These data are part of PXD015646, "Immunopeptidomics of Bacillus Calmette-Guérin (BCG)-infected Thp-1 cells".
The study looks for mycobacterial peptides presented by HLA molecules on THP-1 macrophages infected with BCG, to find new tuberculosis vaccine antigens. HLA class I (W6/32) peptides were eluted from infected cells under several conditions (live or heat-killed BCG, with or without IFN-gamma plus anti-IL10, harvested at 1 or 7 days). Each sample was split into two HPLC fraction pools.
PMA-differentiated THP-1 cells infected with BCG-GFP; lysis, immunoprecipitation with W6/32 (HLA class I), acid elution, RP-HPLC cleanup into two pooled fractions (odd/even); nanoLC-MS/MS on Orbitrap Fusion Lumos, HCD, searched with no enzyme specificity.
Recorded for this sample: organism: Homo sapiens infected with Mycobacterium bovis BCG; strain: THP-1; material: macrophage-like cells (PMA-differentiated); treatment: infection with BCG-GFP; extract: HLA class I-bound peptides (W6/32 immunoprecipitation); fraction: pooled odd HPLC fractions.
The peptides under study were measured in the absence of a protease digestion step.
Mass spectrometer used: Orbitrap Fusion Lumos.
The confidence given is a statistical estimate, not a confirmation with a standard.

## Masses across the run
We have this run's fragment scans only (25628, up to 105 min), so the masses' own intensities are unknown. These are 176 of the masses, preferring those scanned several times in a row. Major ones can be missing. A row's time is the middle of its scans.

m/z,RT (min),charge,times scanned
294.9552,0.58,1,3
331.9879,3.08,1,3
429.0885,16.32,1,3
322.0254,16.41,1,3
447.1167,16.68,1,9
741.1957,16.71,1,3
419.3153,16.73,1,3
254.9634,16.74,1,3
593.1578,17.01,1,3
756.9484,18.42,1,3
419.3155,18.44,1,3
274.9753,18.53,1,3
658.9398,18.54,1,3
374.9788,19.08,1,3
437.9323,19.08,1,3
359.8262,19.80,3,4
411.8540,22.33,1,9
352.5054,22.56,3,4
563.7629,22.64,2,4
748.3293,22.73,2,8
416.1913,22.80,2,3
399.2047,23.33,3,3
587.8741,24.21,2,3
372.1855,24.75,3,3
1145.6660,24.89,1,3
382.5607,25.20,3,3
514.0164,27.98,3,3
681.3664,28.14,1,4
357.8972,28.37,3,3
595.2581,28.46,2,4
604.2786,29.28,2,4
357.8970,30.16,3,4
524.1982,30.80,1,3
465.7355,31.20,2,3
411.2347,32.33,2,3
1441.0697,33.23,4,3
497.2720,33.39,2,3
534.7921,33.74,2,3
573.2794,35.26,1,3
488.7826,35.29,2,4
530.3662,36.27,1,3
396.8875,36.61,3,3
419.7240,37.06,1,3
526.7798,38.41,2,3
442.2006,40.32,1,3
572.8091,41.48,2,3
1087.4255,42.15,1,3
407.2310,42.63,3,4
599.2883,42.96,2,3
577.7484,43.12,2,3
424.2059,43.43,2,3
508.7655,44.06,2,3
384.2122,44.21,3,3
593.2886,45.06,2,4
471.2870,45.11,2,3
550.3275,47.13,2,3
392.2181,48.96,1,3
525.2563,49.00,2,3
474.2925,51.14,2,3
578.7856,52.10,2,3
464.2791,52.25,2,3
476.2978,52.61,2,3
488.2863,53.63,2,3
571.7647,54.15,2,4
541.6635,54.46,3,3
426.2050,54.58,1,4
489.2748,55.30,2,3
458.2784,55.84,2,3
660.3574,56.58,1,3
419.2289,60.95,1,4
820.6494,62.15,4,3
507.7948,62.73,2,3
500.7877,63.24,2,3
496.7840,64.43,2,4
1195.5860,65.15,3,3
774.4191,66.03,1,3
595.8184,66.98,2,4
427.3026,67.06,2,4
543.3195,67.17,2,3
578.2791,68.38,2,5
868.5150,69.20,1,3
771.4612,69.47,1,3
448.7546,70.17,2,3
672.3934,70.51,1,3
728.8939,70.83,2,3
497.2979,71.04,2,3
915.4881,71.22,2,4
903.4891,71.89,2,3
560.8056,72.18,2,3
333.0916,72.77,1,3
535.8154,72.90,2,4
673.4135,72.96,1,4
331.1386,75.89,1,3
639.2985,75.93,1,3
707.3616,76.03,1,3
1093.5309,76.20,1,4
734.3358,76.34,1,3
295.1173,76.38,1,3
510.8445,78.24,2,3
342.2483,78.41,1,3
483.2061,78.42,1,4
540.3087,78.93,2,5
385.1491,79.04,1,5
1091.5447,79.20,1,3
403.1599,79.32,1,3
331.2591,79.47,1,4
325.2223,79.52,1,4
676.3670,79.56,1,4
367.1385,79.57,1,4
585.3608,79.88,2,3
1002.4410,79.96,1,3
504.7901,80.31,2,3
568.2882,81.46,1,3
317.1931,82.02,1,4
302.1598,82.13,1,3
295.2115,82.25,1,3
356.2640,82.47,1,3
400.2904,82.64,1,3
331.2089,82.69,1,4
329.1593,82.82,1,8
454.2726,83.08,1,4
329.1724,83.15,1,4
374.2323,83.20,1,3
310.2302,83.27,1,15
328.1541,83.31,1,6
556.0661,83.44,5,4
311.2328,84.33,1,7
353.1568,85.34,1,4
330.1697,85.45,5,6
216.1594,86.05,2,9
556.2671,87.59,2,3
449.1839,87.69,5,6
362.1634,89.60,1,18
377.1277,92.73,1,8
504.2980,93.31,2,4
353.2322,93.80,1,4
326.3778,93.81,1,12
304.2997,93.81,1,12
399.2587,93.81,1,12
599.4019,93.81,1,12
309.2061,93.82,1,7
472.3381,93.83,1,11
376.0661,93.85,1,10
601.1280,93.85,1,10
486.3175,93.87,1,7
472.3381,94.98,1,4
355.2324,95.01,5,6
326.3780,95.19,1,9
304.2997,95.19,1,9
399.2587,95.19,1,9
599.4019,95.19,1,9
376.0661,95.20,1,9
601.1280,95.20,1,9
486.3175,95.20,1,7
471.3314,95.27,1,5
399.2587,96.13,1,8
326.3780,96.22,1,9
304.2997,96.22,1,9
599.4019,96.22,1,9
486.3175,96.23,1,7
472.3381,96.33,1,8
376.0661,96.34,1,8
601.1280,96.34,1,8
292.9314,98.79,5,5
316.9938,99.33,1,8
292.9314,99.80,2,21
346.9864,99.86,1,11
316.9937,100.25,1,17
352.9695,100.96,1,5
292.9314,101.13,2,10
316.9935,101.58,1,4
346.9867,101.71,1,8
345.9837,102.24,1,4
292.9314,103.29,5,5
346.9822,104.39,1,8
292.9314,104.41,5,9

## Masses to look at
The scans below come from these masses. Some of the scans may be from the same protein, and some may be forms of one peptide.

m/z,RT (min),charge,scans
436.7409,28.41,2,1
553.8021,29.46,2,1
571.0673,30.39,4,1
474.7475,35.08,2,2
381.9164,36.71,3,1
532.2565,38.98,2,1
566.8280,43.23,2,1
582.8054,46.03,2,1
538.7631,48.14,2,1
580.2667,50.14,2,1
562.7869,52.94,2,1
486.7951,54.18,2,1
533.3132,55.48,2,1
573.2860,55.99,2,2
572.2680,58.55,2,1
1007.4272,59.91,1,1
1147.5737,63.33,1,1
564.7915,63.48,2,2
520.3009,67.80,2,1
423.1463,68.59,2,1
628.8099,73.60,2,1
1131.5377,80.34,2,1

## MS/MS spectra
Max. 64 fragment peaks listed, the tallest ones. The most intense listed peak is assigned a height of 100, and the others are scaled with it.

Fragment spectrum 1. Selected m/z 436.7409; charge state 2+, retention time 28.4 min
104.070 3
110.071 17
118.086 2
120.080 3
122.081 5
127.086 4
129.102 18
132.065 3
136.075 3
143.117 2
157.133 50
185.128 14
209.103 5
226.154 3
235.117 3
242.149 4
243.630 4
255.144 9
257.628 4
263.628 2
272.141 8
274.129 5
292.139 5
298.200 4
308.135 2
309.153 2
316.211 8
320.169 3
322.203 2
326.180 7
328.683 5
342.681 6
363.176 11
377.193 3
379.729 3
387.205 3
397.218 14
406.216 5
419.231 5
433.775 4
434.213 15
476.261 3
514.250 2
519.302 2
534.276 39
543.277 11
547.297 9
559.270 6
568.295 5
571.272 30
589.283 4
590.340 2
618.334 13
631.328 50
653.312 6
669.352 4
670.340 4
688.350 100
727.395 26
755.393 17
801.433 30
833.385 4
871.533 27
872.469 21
First choice: ALGPHAAHV
Match confidence: secure, 99%
Runners-up: none in contention
Matched peaks:
- y1 +V, 118.086
- y2 +H, 255.144
- y3 +A, 326.180
- y4 +A, 397.218
- y5 +H, 534.276
- y6 +P, 631.328
- y7 +G, 688.350
- y8 +L, 801.433
- b2 +AL, 185.128
- b3 +G, 242.149
- b5 +PH, 476.261
- b6 +A, 547.297
- b7 +A, 618.334
- b8 +H, 755.393
- a2, 157.133
- a6, 519.302
- a7, 590.340
- a8, 727.395
- precursor, 872.469
- int. HA, 209.103
- int. PH, 235.117
- int. GPH, 292.139
- int. GPHA, 363.176
- int. PHAA, 377.193
- int. PHAAH, 514.250
- immonium H, 110.071

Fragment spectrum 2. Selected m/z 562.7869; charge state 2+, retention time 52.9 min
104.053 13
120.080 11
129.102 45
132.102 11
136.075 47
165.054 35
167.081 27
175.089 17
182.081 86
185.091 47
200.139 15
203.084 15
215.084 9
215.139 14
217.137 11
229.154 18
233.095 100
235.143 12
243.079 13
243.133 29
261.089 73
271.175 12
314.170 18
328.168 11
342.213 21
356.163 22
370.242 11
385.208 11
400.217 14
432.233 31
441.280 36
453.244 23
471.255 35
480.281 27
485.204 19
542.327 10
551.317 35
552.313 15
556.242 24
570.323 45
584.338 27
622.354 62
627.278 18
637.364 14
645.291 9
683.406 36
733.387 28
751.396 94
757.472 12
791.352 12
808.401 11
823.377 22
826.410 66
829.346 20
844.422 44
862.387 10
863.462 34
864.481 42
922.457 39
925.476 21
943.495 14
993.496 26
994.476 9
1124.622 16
First choice: EMIEAAKAVY
Match confidence: secure, 99%
Runners-up: none in contention
Matched peaks:
- y1 +Y, 182.081
- y4 +KAV, 480.281
- y5 +A, 551.317
- y6 +A, 622.354
- y7 +E, 751.396
- y8 +I, 864.481
- b2 +EM, 261.089
- b6, 645.291
- b8 +KA, 844.422
- b9 +V, 943.495
- y7-H2O, 733.387
- b2-H2O, 243.079
- b3-H2O, 356.163
- b4-H2O, 485.204
- b5-H2O, 556.242
- b6-H2O, 627.278
- b8-H2O, 826.410
- b9-H2O, 925.476
- a2, 233.095
- int. AK, 200.139
- int. IE-CO, 215.139
- int. IE, 243.133
- int. AAK, 271.175
- int. IEA, 314.170
- int. AAKA, 342.213
- int. AKAV, 370.242
- int. IEAA, 385.208
- int. EAAK, 400.217
- immonium M, 104.053
- immonium Y, 136.075

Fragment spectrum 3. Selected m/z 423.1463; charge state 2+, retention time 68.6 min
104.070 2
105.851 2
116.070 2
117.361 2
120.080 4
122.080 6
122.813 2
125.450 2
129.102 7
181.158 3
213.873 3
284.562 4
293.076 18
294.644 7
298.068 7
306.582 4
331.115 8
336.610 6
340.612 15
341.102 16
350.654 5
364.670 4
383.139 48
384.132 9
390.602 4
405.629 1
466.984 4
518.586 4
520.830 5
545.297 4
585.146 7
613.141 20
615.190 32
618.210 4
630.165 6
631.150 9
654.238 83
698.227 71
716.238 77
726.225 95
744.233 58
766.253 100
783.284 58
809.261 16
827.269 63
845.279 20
First choice: unknown

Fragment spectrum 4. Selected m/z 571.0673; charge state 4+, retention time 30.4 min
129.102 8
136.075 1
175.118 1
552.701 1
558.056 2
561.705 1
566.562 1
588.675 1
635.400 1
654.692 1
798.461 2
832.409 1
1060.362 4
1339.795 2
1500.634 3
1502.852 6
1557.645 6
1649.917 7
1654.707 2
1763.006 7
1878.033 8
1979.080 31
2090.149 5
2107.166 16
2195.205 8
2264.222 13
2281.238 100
First choice: SSKTDLFYERKKYGFKKR
Match confidence: secure, 99%
Runners-up: none in contention
Matched peaks:
- y1 +R, 175.118
- y5, 635.400
- y6 +Y, 798.461
- y10, 1339.795
- y11 +Y, 1502.852
- y12 +F, 1649.917
- y13 +L, 1763.006
- y14 +D, 1878.033
- y15 +T, 1979.080
- precursor-H2O^4+, 566.562
- precursor, 2281.238
- immonium Y, 136.075

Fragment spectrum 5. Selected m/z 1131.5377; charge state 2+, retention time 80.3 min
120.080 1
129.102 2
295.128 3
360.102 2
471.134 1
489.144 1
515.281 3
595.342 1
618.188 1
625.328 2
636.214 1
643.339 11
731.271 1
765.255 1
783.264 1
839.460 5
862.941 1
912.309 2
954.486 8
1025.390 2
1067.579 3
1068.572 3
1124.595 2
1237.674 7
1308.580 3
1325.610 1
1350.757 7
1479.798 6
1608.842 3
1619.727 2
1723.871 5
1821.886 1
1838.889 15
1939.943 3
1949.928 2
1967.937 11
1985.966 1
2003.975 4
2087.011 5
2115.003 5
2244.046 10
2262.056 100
First choice: (ac)-SEKKQPVDLGLLEEDDEFE
Match confidence: secure, 99%
Runners-up: none in contention
Matched peaks:
- y2 +FE, 295.128
- y6, 783.264
- y7 +E, 912.309
- y8 +L, 1025.390
- y11 +LGL, 1308.580
- y14 +PVD, 1619.727
- y17 +KKQ, 2003.975
- b4, 515.281
- b5 +Q, 643.339
- b7 +PV, 839.460
- b8 +D, 954.486
- b9 +L, 1067.579
- b10 +G, 1124.595
- b11 +L, 1237.674
- b12 +L, 1350.757
- b13 +E, 1479.798
- b14 +E, 1608.842
- b15 +D, 1723.871
- b16 +D, 1838.889
- b17 +E, 1967.937
- b18 +F, 2115.003
- y5-H2O, 636.214
- y6-H2O, 765.255
- y17-H2O, 1985.966
- b5-H2O, 625.328
- b17-H2O, 1949.928
- a17, 1939.943
- a18, 2087.011
- precursor, 2262.056
- int. EDD, 360.102
- int. EEDD, 489.144
- int. PVDLGL, 595.342
- immonium F, 120.080

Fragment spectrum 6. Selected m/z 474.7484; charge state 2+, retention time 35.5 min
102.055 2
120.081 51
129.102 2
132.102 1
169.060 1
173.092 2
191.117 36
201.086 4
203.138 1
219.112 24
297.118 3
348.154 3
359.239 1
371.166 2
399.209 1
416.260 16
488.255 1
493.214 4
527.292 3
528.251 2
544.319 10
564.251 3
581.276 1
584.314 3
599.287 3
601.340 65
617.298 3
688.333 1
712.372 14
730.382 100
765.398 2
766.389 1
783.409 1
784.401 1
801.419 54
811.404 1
First choice: FAEGQGRAL
Match confidence: secure, 99%
Runners-up: none in contention
Matched peaks:
- y1 +L, 132.102
- y2 +A, 203.138
- y3 +R, 359.239
- y4 +G, 416.260
- y5 +Q, 544.319
- y6 +G, 601.340
- y7 +E, 730.382
- y8 +A, 801.419
- b2 +FA, 219.112
- b3 +E, 348.154
- y5-NH3, 527.292
- y6-NH3, 584.314
- y7-H2O, 712.372
- y8-H2O, 783.409
- a2, 191.117
- int. AE-CO, 173.092
- int. AE, 201.086
- int. GQGR, 399.209
- immonium E, 102.055
- immonium F, 120.081

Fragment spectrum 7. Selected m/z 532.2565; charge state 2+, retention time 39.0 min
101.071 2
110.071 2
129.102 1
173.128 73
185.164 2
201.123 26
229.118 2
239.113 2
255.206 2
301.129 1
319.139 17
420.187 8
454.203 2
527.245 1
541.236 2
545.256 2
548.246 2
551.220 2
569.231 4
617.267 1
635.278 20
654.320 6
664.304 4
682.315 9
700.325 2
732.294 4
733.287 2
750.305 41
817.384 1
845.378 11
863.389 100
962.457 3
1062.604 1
First choice: TVIDSQTHY
Match confidence: secure, 99%
Runners-up: none in contention
Matched peaks:
- y2 +HY, 319.139
- y3 +T, 420.187
- y4 +Q, 548.246
- y5 +S, 635.278
- y6 +D, 750.305
- y7 +I, 863.389
- y8 +V, 962.457
- b2 +TV, 201.123
- y2-H2O, 301.129
- y5-H2O, 617.267
- y6-H2O, 732.294
- y7-H2O, 845.378
- a2, 173.128
- int. ID, 229.118
- int. TH, 239.113
- int. SQTH, 454.203
- immonium Q, 101.071
- immonium H, 110.071

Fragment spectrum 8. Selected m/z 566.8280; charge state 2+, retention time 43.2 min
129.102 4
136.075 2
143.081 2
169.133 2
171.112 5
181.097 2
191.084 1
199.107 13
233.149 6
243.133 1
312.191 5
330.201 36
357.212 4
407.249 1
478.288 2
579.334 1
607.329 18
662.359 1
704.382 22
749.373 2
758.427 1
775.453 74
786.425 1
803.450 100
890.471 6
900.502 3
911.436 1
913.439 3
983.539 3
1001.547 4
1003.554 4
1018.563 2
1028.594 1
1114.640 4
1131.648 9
First choice: RLHAEPVPTL
Match confidence: secure, 99%
Runners-up: none in contention
Matched peaks:
- y2 +TL, 233.149
- y3 +P, 330.201
- b3 +RLH, 407.249
- b4 +A, 478.288
- b5 +E, 607.329
- b6 +P, 704.382
- b7 +V, 803.450
- b8 +P, 900.502
- b9 +T, 1001.547
- y3-H2O, 312.191
- b7-NH3, 786.425
- b9-H2O, 983.539
- a5, 579.334
- a7, 775.453
- int. PT-CO, 171.112
- int. PT-H2O, 181.097
- int. PT, 199.107

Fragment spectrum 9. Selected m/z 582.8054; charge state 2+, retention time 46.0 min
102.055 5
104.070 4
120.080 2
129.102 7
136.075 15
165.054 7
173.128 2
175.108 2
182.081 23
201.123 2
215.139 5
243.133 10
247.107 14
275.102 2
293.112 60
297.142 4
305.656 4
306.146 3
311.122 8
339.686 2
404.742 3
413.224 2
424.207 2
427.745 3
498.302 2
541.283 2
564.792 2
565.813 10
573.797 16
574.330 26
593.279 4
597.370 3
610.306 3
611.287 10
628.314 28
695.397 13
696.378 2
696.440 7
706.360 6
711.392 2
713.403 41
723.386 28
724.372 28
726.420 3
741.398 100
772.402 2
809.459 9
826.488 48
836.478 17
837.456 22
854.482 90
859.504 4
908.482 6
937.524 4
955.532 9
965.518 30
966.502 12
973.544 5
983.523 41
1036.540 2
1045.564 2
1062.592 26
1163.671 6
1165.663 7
First choice: QQRQSLIEY
Match confidence: secure, 99%
Runners-up: none in contention
Matched peaks:
- y1 +Y, 182.081
- y2 +E, 311.122
- y3 +I, 424.207
- y7, 908.482
- y8 +Q, 1036.540
- b3 +QQR, 413.224
- b4 +Q, 541.283
- b5 +S, 628.314
- b6 +L, 741.398
- b7 +I, 854.482
- b7^2+, 427.745
- b8 +E, 983.523
- y2-H2O, 293.112
- b5-H2O, 610.306
- b5-NH3, 611.287
- b5-H2O^2+, 305.656
- b5-NH3^2+, 306.146
- b6-H2O, 723.386
- b6-NH3, 724.372
- b7-H2O, 836.478
- b7-NH3, 837.456
- b8-H2O, 965.518
- b8-NH3, 966.502
- a6, 713.403
- a7, 826.488
- a8, 955.532
- precursor-H2O^2+, 573.797
- int. SL-CO, 173.128
- int. SL, 201.123
- int. IE-CO, 215.139
- int. IE, 243.133
- immonium E, 102.055
- immonium Y, 136.075

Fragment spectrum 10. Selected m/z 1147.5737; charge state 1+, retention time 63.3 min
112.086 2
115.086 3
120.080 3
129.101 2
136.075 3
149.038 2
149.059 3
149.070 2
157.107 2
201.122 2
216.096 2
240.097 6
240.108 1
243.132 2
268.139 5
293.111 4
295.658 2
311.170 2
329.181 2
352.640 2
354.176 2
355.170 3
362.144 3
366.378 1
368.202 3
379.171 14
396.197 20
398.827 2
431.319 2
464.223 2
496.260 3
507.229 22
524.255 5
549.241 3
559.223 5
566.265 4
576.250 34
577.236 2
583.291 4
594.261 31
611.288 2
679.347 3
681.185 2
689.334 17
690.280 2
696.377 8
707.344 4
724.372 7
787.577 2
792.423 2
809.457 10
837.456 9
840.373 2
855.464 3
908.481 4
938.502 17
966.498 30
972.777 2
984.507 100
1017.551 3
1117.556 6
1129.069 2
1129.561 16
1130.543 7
Against scan 9, the neutral mass is about 17.03 Da lighter. Recurring here: scan 9's y7. Moved by the same mass: scan 9's b3 to 396.197, b4 to 524.255, b5 to 611.288, b6 to 724.372, b7 to 837.456.
First choice: (pyro)-QQRQSLIEY
Match confidence: secure, 99%
Runners-up: none in contention
Matched peaks:
- y7, 908.481
- b2 +(pyro)-QQ, 240.097
- b3 +R, 396.197
- b4 +Q, 524.255
- b5 +S, 611.288
- b6 +L, 724.372
- b7 +I, 837.456
- b8 +E, 966.498
- y2-H2O, 293.111
- b4-NH3, 507.229
- b5-NH3, 594.261
- b6-NH3, 707.344
- a3, 368.202
- a4, 496.260
- a5, 583.291
- a6, 696.377
- a7, 809.457
- a8, 938.502
- precursor-H2O, 1129.561
- precursor-NH3, 1130.543
- int. QSL-H2O, 311.170
- int. QSL, 329.181
- immonium R-NH3, 112.086
- immonium Y, 136.075

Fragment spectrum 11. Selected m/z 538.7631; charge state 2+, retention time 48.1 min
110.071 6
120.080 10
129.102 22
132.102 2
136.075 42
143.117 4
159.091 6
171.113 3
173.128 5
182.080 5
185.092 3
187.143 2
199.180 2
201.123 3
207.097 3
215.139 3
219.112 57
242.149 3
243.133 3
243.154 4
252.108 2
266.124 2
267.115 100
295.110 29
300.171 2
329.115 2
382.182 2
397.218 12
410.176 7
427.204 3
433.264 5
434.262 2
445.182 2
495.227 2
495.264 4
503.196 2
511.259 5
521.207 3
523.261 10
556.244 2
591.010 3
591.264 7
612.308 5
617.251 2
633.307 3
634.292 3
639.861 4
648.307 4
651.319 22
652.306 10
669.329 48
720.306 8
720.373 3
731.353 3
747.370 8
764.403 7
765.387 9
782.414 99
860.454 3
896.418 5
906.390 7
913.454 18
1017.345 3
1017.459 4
First choice: YMLGTNHQL
Match confidence: secure, 99%
Runners-up: none in contention
Matched peaks:
- y1 +L, 132.102
- y3 +HQ, 397.218
- y4 +N, 511.259
- y5 +T, 612.308
- y6 +G, 669.329
- y7 +L, 782.414
- y8 +M, 913.454
- b2 +YM, 295.110
- y2-H2O, 242.149
- y2-NH3, 243.133
- y6-H2O, 651.319
- y6-NH3, 652.306
- y7-H2O, 764.403
- y7-NH3, 765.387
- y8-NH3, 896.418
- a2, 267.115
- int. LG-CO, 143.117
- int. LG, 171.113
- int. NH, 252.108
- int. HQ, 266.124
- int. GTNH, 410.176
- immonium H, 110.071
- immonium Y, 136.075

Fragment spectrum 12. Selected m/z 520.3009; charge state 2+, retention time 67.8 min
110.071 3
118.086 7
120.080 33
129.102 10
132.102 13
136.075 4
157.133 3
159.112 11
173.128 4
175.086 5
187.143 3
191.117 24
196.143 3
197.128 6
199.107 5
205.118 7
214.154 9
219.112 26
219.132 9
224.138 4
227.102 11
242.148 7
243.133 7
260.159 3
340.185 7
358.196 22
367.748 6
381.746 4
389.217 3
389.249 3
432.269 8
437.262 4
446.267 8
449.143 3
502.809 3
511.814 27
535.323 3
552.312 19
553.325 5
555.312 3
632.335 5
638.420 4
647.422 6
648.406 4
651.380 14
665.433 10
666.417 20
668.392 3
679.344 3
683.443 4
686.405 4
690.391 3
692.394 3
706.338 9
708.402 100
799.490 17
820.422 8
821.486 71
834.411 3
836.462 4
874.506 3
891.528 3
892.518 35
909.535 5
First choice: FALGVYRTL
Match confidence: secure, 99%
Runners-up: none in contention
Matched peaks:
- y1 +L, 132.102
- y3 +RT, 389.249
- y4 +Y, 552.312
- y5 +V, 651.380
- y6 +G, 708.402
- y7 +L, 821.486
- y8 +A, 892.518
- b2 +FA, 219.112
- b4 +LG, 389.217
- y6-H2O, 690.391
- y8-H2O, 874.506
- a2, 191.117
- int. ALG, 242.148
- immonium F, 120.080
- immonium Y, 136.075

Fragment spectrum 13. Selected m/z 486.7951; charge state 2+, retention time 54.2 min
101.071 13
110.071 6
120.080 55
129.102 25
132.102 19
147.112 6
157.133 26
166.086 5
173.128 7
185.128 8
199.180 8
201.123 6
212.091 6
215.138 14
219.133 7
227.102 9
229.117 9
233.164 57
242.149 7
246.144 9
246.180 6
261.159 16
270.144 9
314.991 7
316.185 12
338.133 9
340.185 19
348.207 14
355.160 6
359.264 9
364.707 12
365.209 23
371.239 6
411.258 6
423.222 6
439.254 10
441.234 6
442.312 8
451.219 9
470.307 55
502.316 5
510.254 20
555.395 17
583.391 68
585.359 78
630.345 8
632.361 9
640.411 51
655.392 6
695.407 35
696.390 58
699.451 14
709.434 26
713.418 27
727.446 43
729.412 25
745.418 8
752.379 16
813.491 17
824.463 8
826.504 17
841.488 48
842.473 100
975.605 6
First choice: TLRVLSGDL-(amid)
Match confidence: favoured, 80%
Runners-up: TLRVLGSDL-(amid) (outside chance, 15%)
Matched peaks (first sequence):
- y2 +DL-(amid), 246.144
- b2 +TL, 215.138
- b3 +R, 371.239
- b4 +V, 470.307
- b5 +L, 583.391
- b7 +SG, 727.446
- b8 +D, 842.473
- b7-H2O, 709.434
- b8-H2O, 824.463
- a4, 442.312
- a5, 555.395
- a7, 699.451

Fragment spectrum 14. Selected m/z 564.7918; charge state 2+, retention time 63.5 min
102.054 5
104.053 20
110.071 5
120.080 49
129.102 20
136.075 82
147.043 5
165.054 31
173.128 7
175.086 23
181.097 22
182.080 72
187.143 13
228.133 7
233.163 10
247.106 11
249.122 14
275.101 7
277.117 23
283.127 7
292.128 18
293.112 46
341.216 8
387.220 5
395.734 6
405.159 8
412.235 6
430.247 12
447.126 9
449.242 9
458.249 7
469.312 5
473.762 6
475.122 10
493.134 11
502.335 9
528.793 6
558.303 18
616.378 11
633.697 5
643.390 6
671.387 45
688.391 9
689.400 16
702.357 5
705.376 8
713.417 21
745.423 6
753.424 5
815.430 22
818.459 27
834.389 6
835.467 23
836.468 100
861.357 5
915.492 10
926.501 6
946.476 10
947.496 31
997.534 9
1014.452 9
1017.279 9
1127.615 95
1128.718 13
First choice: MAKVQIFEY
Match confidence: secure, 99%
Runners-up: none in contention
Matched peaks:
- y1 +Y, 182.080
- y7, 926.501
- y8 +A, 997.534
- b4, 430.247
- b5 +Q, 558.303
- b6 +I, 671.387
- b7 +F, 818.459
- b8 +E, 947.496
- y2-H2O, 293.112
- b4-H2O, 412.235
- a6, 643.390
- int. VQI, 341.216
- int. KVQI, 469.312
- immonium E, 102.054
- immonium M, 104.053
- immonium F, 120.080
- immonium Y, 136.075

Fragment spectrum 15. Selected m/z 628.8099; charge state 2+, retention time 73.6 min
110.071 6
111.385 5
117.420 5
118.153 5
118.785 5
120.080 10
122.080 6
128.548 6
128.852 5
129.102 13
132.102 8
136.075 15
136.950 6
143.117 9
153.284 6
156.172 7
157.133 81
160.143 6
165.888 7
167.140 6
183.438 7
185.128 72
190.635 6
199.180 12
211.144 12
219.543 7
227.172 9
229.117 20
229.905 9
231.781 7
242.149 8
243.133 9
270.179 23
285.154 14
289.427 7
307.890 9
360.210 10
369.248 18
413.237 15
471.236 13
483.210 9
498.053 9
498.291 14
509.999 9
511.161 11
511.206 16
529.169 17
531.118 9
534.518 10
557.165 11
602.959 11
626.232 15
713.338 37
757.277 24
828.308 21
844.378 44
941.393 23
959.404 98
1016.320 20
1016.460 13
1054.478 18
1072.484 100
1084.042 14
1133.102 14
First choice: ALLDMGQGHMAL
Match confidence: secure, 99%
Runners-up: none in contention
Matched peaks:
- y1 +L, 132.102
- y4 +HMA, 471.236
- y7 +GQG, 713.338
- y8 +M, 844.378
- y9 +D, 959.404
- y10 +L, 1072.484
- b2 +AL, 185.128
- b4 +LD, 413.237
- b10, 1054.478
- y9-H2O, 941.393
- a2, 157.133
- int. LL-CO, 199.180
- int. LL, 227.172
- int. LD, 229.117
- immonium H, 110.071

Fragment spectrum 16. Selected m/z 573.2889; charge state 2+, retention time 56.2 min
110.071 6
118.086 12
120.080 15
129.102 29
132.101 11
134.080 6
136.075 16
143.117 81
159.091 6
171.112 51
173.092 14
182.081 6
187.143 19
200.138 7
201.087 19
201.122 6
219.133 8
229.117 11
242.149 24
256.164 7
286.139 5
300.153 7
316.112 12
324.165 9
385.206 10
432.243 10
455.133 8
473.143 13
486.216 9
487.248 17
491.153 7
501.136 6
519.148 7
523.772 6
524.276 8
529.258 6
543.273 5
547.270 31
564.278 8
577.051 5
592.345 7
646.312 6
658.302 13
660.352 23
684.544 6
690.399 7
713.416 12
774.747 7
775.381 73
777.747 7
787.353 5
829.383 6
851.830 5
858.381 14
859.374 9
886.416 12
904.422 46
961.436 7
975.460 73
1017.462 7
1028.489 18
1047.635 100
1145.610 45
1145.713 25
First choice: GLAEDIDKGEV
Match confidence: secure, 99%
Runners-up: none in contention
Matched peaks:
- y1 +V, 118.086
- y4 +KGE, 432.243
- y5 +D, 547.270
- y6 +I, 660.352
- y7 +D, 775.381
- y8 +E, 904.422
- y9 +A, 975.460
- b2 +GL, 171.112
- b3 +A, 242.149
- b5 +ED, 486.216
- b10, 1028.489
- y2-H2O, 229.117
- y3-H2O, 286.139
- y5-H2O, 529.258
- y8-H2O, 886.416
- a2, 143.117
- precursor-H2O^2+, 564.278
- int. AE-CO, 173.092
- int. AE, 201.087
- int. AED, 316.112

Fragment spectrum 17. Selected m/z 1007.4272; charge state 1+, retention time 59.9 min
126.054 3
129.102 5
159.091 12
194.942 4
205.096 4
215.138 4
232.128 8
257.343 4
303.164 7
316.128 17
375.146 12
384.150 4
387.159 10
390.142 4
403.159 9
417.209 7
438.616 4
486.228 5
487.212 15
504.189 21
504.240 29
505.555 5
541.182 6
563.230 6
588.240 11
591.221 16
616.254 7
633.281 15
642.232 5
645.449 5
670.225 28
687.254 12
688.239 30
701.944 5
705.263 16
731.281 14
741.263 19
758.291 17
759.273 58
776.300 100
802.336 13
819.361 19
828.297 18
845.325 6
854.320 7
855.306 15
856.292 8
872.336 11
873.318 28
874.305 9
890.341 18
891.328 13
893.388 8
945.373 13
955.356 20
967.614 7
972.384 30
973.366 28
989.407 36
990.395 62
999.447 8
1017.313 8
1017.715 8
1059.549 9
First choice: GMWESNANV
Match confidence: secure, 99%
Runners-up: none in contention
Matched peaks:
- y2 +NV, 232.128
- y3 +A, 303.164
- y4 +N, 417.209
- y5 +S, 504.240
- y6 +E, 633.281
- y7 +W, 819.361
- b3 +GMW, 375.146
- b4 +E, 504.189
- b5 +S, 591.221
- b6 +N, 705.263
- b7 +A, 776.300
- b8 +N, 890.341
- y5-H2O, 486.228
- y5-NH3, 487.212
- y6-NH3, 616.254
- y7-NH3, 802.336
- b6-H2O, 687.254
- b6-NH3, 688.239
- b7-H2O, 758.291
- b7-NH3, 759.273
- b8-H2O, 872.336
- b8-NH3, 873.318
- precursor-H2O, 989.407
- precursor-NH3, 990.395
- int. WE, 316.128
- int. SNAN, 387.159
- int. WES, 403.159
- immonium W, 159.091

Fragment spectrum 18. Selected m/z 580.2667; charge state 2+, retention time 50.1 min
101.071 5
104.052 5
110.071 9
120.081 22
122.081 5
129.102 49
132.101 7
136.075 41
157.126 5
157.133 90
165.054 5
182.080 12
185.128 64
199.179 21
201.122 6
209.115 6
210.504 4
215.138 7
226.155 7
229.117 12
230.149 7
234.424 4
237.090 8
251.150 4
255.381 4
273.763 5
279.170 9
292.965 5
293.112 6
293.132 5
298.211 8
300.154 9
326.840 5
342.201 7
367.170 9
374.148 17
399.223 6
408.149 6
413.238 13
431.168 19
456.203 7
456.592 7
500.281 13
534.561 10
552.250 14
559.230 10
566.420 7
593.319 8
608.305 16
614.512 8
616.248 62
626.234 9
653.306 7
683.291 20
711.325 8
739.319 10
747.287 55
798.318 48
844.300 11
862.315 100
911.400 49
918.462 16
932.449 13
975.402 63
Relative to scan 15, this peptide measures about 97.09 Da lighter. Shared peaks include that scan's b2 and b4. Moved by the same mass: scan 15's y4 to 374.148 (y3 here), y7 to 616.248 (y6 here), y8 to 747.287 (y7 here), y9 to 862.315 (y8 here), y10 to 975.402 (y9 here).
First choice: ALLDMGQGHM(ox)A
Match confidence: secure, 99%
Runners-up: none in contention
Matched peaks:
- y2 +M(ox)A, 237.090
- y3 +H, 374.148
- y4 +G, 431.168
- y5 +Q, 559.230
- y6 +G, 616.248
- y7 +M, 747.287
- y8 +D, 862.315
- y9 +L, 975.402
- b2 +AL, 185.128
- b3 +L, 298.211
- b4 +D, 413.238
- y4-CH4SO, 367.170
- y6-CH4SO, 552.250
- y7-CH4SO, 683.291
- y8-CH4SO, 798.318
- y8-H2O, 844.300
- y9-CH4SO, 911.400
- a2, 157.133
- int. LD-CO, 201.122
- int. LD, 229.117
- int. LLD, 342.201
- immonium Q, 101.071
- immonium M, 104.052
- immonium H, 110.071

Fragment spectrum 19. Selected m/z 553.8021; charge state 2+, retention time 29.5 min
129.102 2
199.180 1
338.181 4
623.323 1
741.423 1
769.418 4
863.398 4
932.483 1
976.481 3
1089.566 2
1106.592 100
First choice: ILQEREYR
Match confidence: probable, 90%
Runners-up: none in contention
Matched peaks:
- y2 +YR, 338.181
- y4 +RE, 623.323
- b6, 769.418
- b7 +Y, 932.483
- y6-NH3, 863.398
- y7-NH3, 976.481
- a2, 199.180
- a6, 741.423
- precursor, 1106.592

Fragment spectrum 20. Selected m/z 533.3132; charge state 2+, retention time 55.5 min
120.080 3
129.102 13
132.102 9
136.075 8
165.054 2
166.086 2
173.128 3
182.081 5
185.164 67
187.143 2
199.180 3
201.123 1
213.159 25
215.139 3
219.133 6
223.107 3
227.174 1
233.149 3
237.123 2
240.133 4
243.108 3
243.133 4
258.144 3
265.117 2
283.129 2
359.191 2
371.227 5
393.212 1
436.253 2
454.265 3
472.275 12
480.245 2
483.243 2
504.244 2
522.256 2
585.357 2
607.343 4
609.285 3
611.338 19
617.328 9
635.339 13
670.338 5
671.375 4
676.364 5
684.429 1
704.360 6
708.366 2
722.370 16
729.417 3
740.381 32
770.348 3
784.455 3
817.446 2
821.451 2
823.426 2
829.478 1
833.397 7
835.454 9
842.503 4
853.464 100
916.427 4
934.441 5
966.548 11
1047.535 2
First choice: VIIEKTYSL
Match confidence: secure, 99%
Runners-up: none in contention
Matched peaks:
- y1 +L, 132.102
- y2 +S, 219.133
- y4 +TY, 483.243
- y5 +K, 611.338
- y6 +E, 740.381
- y7 +I, 853.464
- y8 +I, 966.548
- b2 +VI, 213.159
- b6, 684.429
- y2-H2O, 201.123
- y6-H2O, 722.370
- y7-H2O, 835.454
- b7-H2O, 829.478
- a2, 185.164
- int. II-CO, 199.180
- int. IE-CO, 215.139
- int. II, 227.174
- int. TY-CO, 237.123
- int. EK-H2O, 240.133
- int. IE, 243.133
- int. EK, 258.144
- int. TY, 265.117
- int. EKT, 359.191
- int. IEK, 371.227
- int. KTY, 393.212
- int. IEKT, 472.275
- int. KTYS, 480.245
- int. EKTY, 522.256
- immonium Y, 136.075

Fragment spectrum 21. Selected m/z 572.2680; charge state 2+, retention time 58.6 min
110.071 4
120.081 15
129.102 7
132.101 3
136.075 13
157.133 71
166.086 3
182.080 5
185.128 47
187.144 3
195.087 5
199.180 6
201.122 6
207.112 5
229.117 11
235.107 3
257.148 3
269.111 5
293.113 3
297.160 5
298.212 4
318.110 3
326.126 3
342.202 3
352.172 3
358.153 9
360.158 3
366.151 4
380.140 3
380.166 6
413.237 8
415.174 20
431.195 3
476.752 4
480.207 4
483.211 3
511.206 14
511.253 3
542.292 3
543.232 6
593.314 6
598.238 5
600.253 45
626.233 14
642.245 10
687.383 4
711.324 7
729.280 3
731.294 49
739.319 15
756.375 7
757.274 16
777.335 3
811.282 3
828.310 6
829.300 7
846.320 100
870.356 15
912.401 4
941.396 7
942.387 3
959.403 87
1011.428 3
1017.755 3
Compared with scan 18, this peptide measures about 16.00 Da lighter. Recurring here: that scan's b2, b3 and b4. Moved by the same mass: that scan's y3 to 358.153, y4 to 415.174, y5 to 543.232, y6 to 600.253, y7 to 731.294.
First choice: ALLDMGQGHMA
Match confidence: secure, 99%
Runners-up: none in contention
Matched peaks:
- y3 +HMA, 358.153
- y4 +G, 415.174
- y5 +Q, 543.232
- y6 +G, 600.253
- y7 +M, 731.294
- y7^2+, 366.151
- y8 +D, 846.320
- y9 +L, 959.403
- y9^2+, 480.207
- b2 +AL, 185.128
- b3 +L, 298.212
- b4 +D, 413.237
- y8-H2O, 828.310
- y8-NH3, 829.300
- y9-H2O, 941.396
- a2, 157.133
- int. GH, 195.087
- int. LD-CO, 201.122
- int. LD, 229.117
- int. GHM, 326.126
- int. LLD, 342.202
- int. LDM, 360.158
- int. GQGH, 380.166
- immonium H, 110.071

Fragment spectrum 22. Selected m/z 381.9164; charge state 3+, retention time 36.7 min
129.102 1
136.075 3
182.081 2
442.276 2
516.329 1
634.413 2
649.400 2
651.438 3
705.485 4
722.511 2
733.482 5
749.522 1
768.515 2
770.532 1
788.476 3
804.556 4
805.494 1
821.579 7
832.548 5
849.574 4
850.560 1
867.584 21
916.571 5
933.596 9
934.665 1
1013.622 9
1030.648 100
First choice: LPKRLRVVY
Match confidence: secure, 99%
Runners-up: none in contention
Matched peaks:
- y1 +Y, 182.081
- y5, 649.400
- y6 +R, 805.494
- y7 +K, 933.596
- y8 +P, 1030.648
- y6-NH3, 788.476
- y7-NH3, 916.571
- y8-NH3, 1013.622
- int. PKRLR, 651.438
- immonium Y, 136.075

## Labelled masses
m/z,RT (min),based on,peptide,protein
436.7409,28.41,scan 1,ALGPHAAHV,ZIC2
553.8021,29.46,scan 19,ILQEREYR,SMARCA2 (or a close relative)
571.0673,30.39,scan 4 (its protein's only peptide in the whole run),SSKTDLFYERKKYGFKKR,PHF5A (rests on one peptide)
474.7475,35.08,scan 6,FAEGQGRAL,PIEZO1
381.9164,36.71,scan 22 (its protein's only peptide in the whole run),LPKRLRVVY,SCAP (rests on one peptide)
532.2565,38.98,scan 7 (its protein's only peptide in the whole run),TVIDSQTHY,TMED3 (rests on one peptide)
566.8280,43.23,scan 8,RLHAEPVPTL,SIGLEC1
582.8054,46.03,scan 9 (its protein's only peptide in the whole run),QQRQSLIEY,IQCB1 (rests on one peptide)
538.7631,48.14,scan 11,YMLGTNHQL,DOP1B
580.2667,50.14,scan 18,ALLDMGQGHM(ox)A,SIGLEC1
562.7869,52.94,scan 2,EMIEAAKAVY,AARS1
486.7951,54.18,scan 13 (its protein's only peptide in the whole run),TLRVLSGDL-(amid) (uncertain),"PCK2, if the peptide is right (rests on one peptide)"
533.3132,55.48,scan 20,VIIEKTYSL,PATL1
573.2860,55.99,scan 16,GLAEDIDKGEV,EEF2
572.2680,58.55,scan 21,ALLDMGQGHMA,SIGLEC1
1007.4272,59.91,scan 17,GMWESNANV,ITGAM
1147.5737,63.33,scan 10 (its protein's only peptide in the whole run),(pyro)-QQRQSLIEY,IQCB1 (rests on one peptide)
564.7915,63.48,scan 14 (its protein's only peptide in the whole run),MAKVQIFEY,SEH1L (rests on one peptide)
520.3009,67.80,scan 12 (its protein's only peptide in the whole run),FALGVYRTL,KDELR1 (rests on one peptide)
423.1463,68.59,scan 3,unknown,-
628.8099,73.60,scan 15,ALLDMGQGHMAL,SIGLEC1
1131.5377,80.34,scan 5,(ac)-SEKKQPVDLGLLEEDDEFE,SEM1

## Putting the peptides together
- Scans 8, 15, 18 and 21: 3 peptides of Sialoadhesin (SIGLEC1, Q9BZZ2, Homo sapiens). These scans cover residues 803-814 and 1487-1496 of its 1709 residues.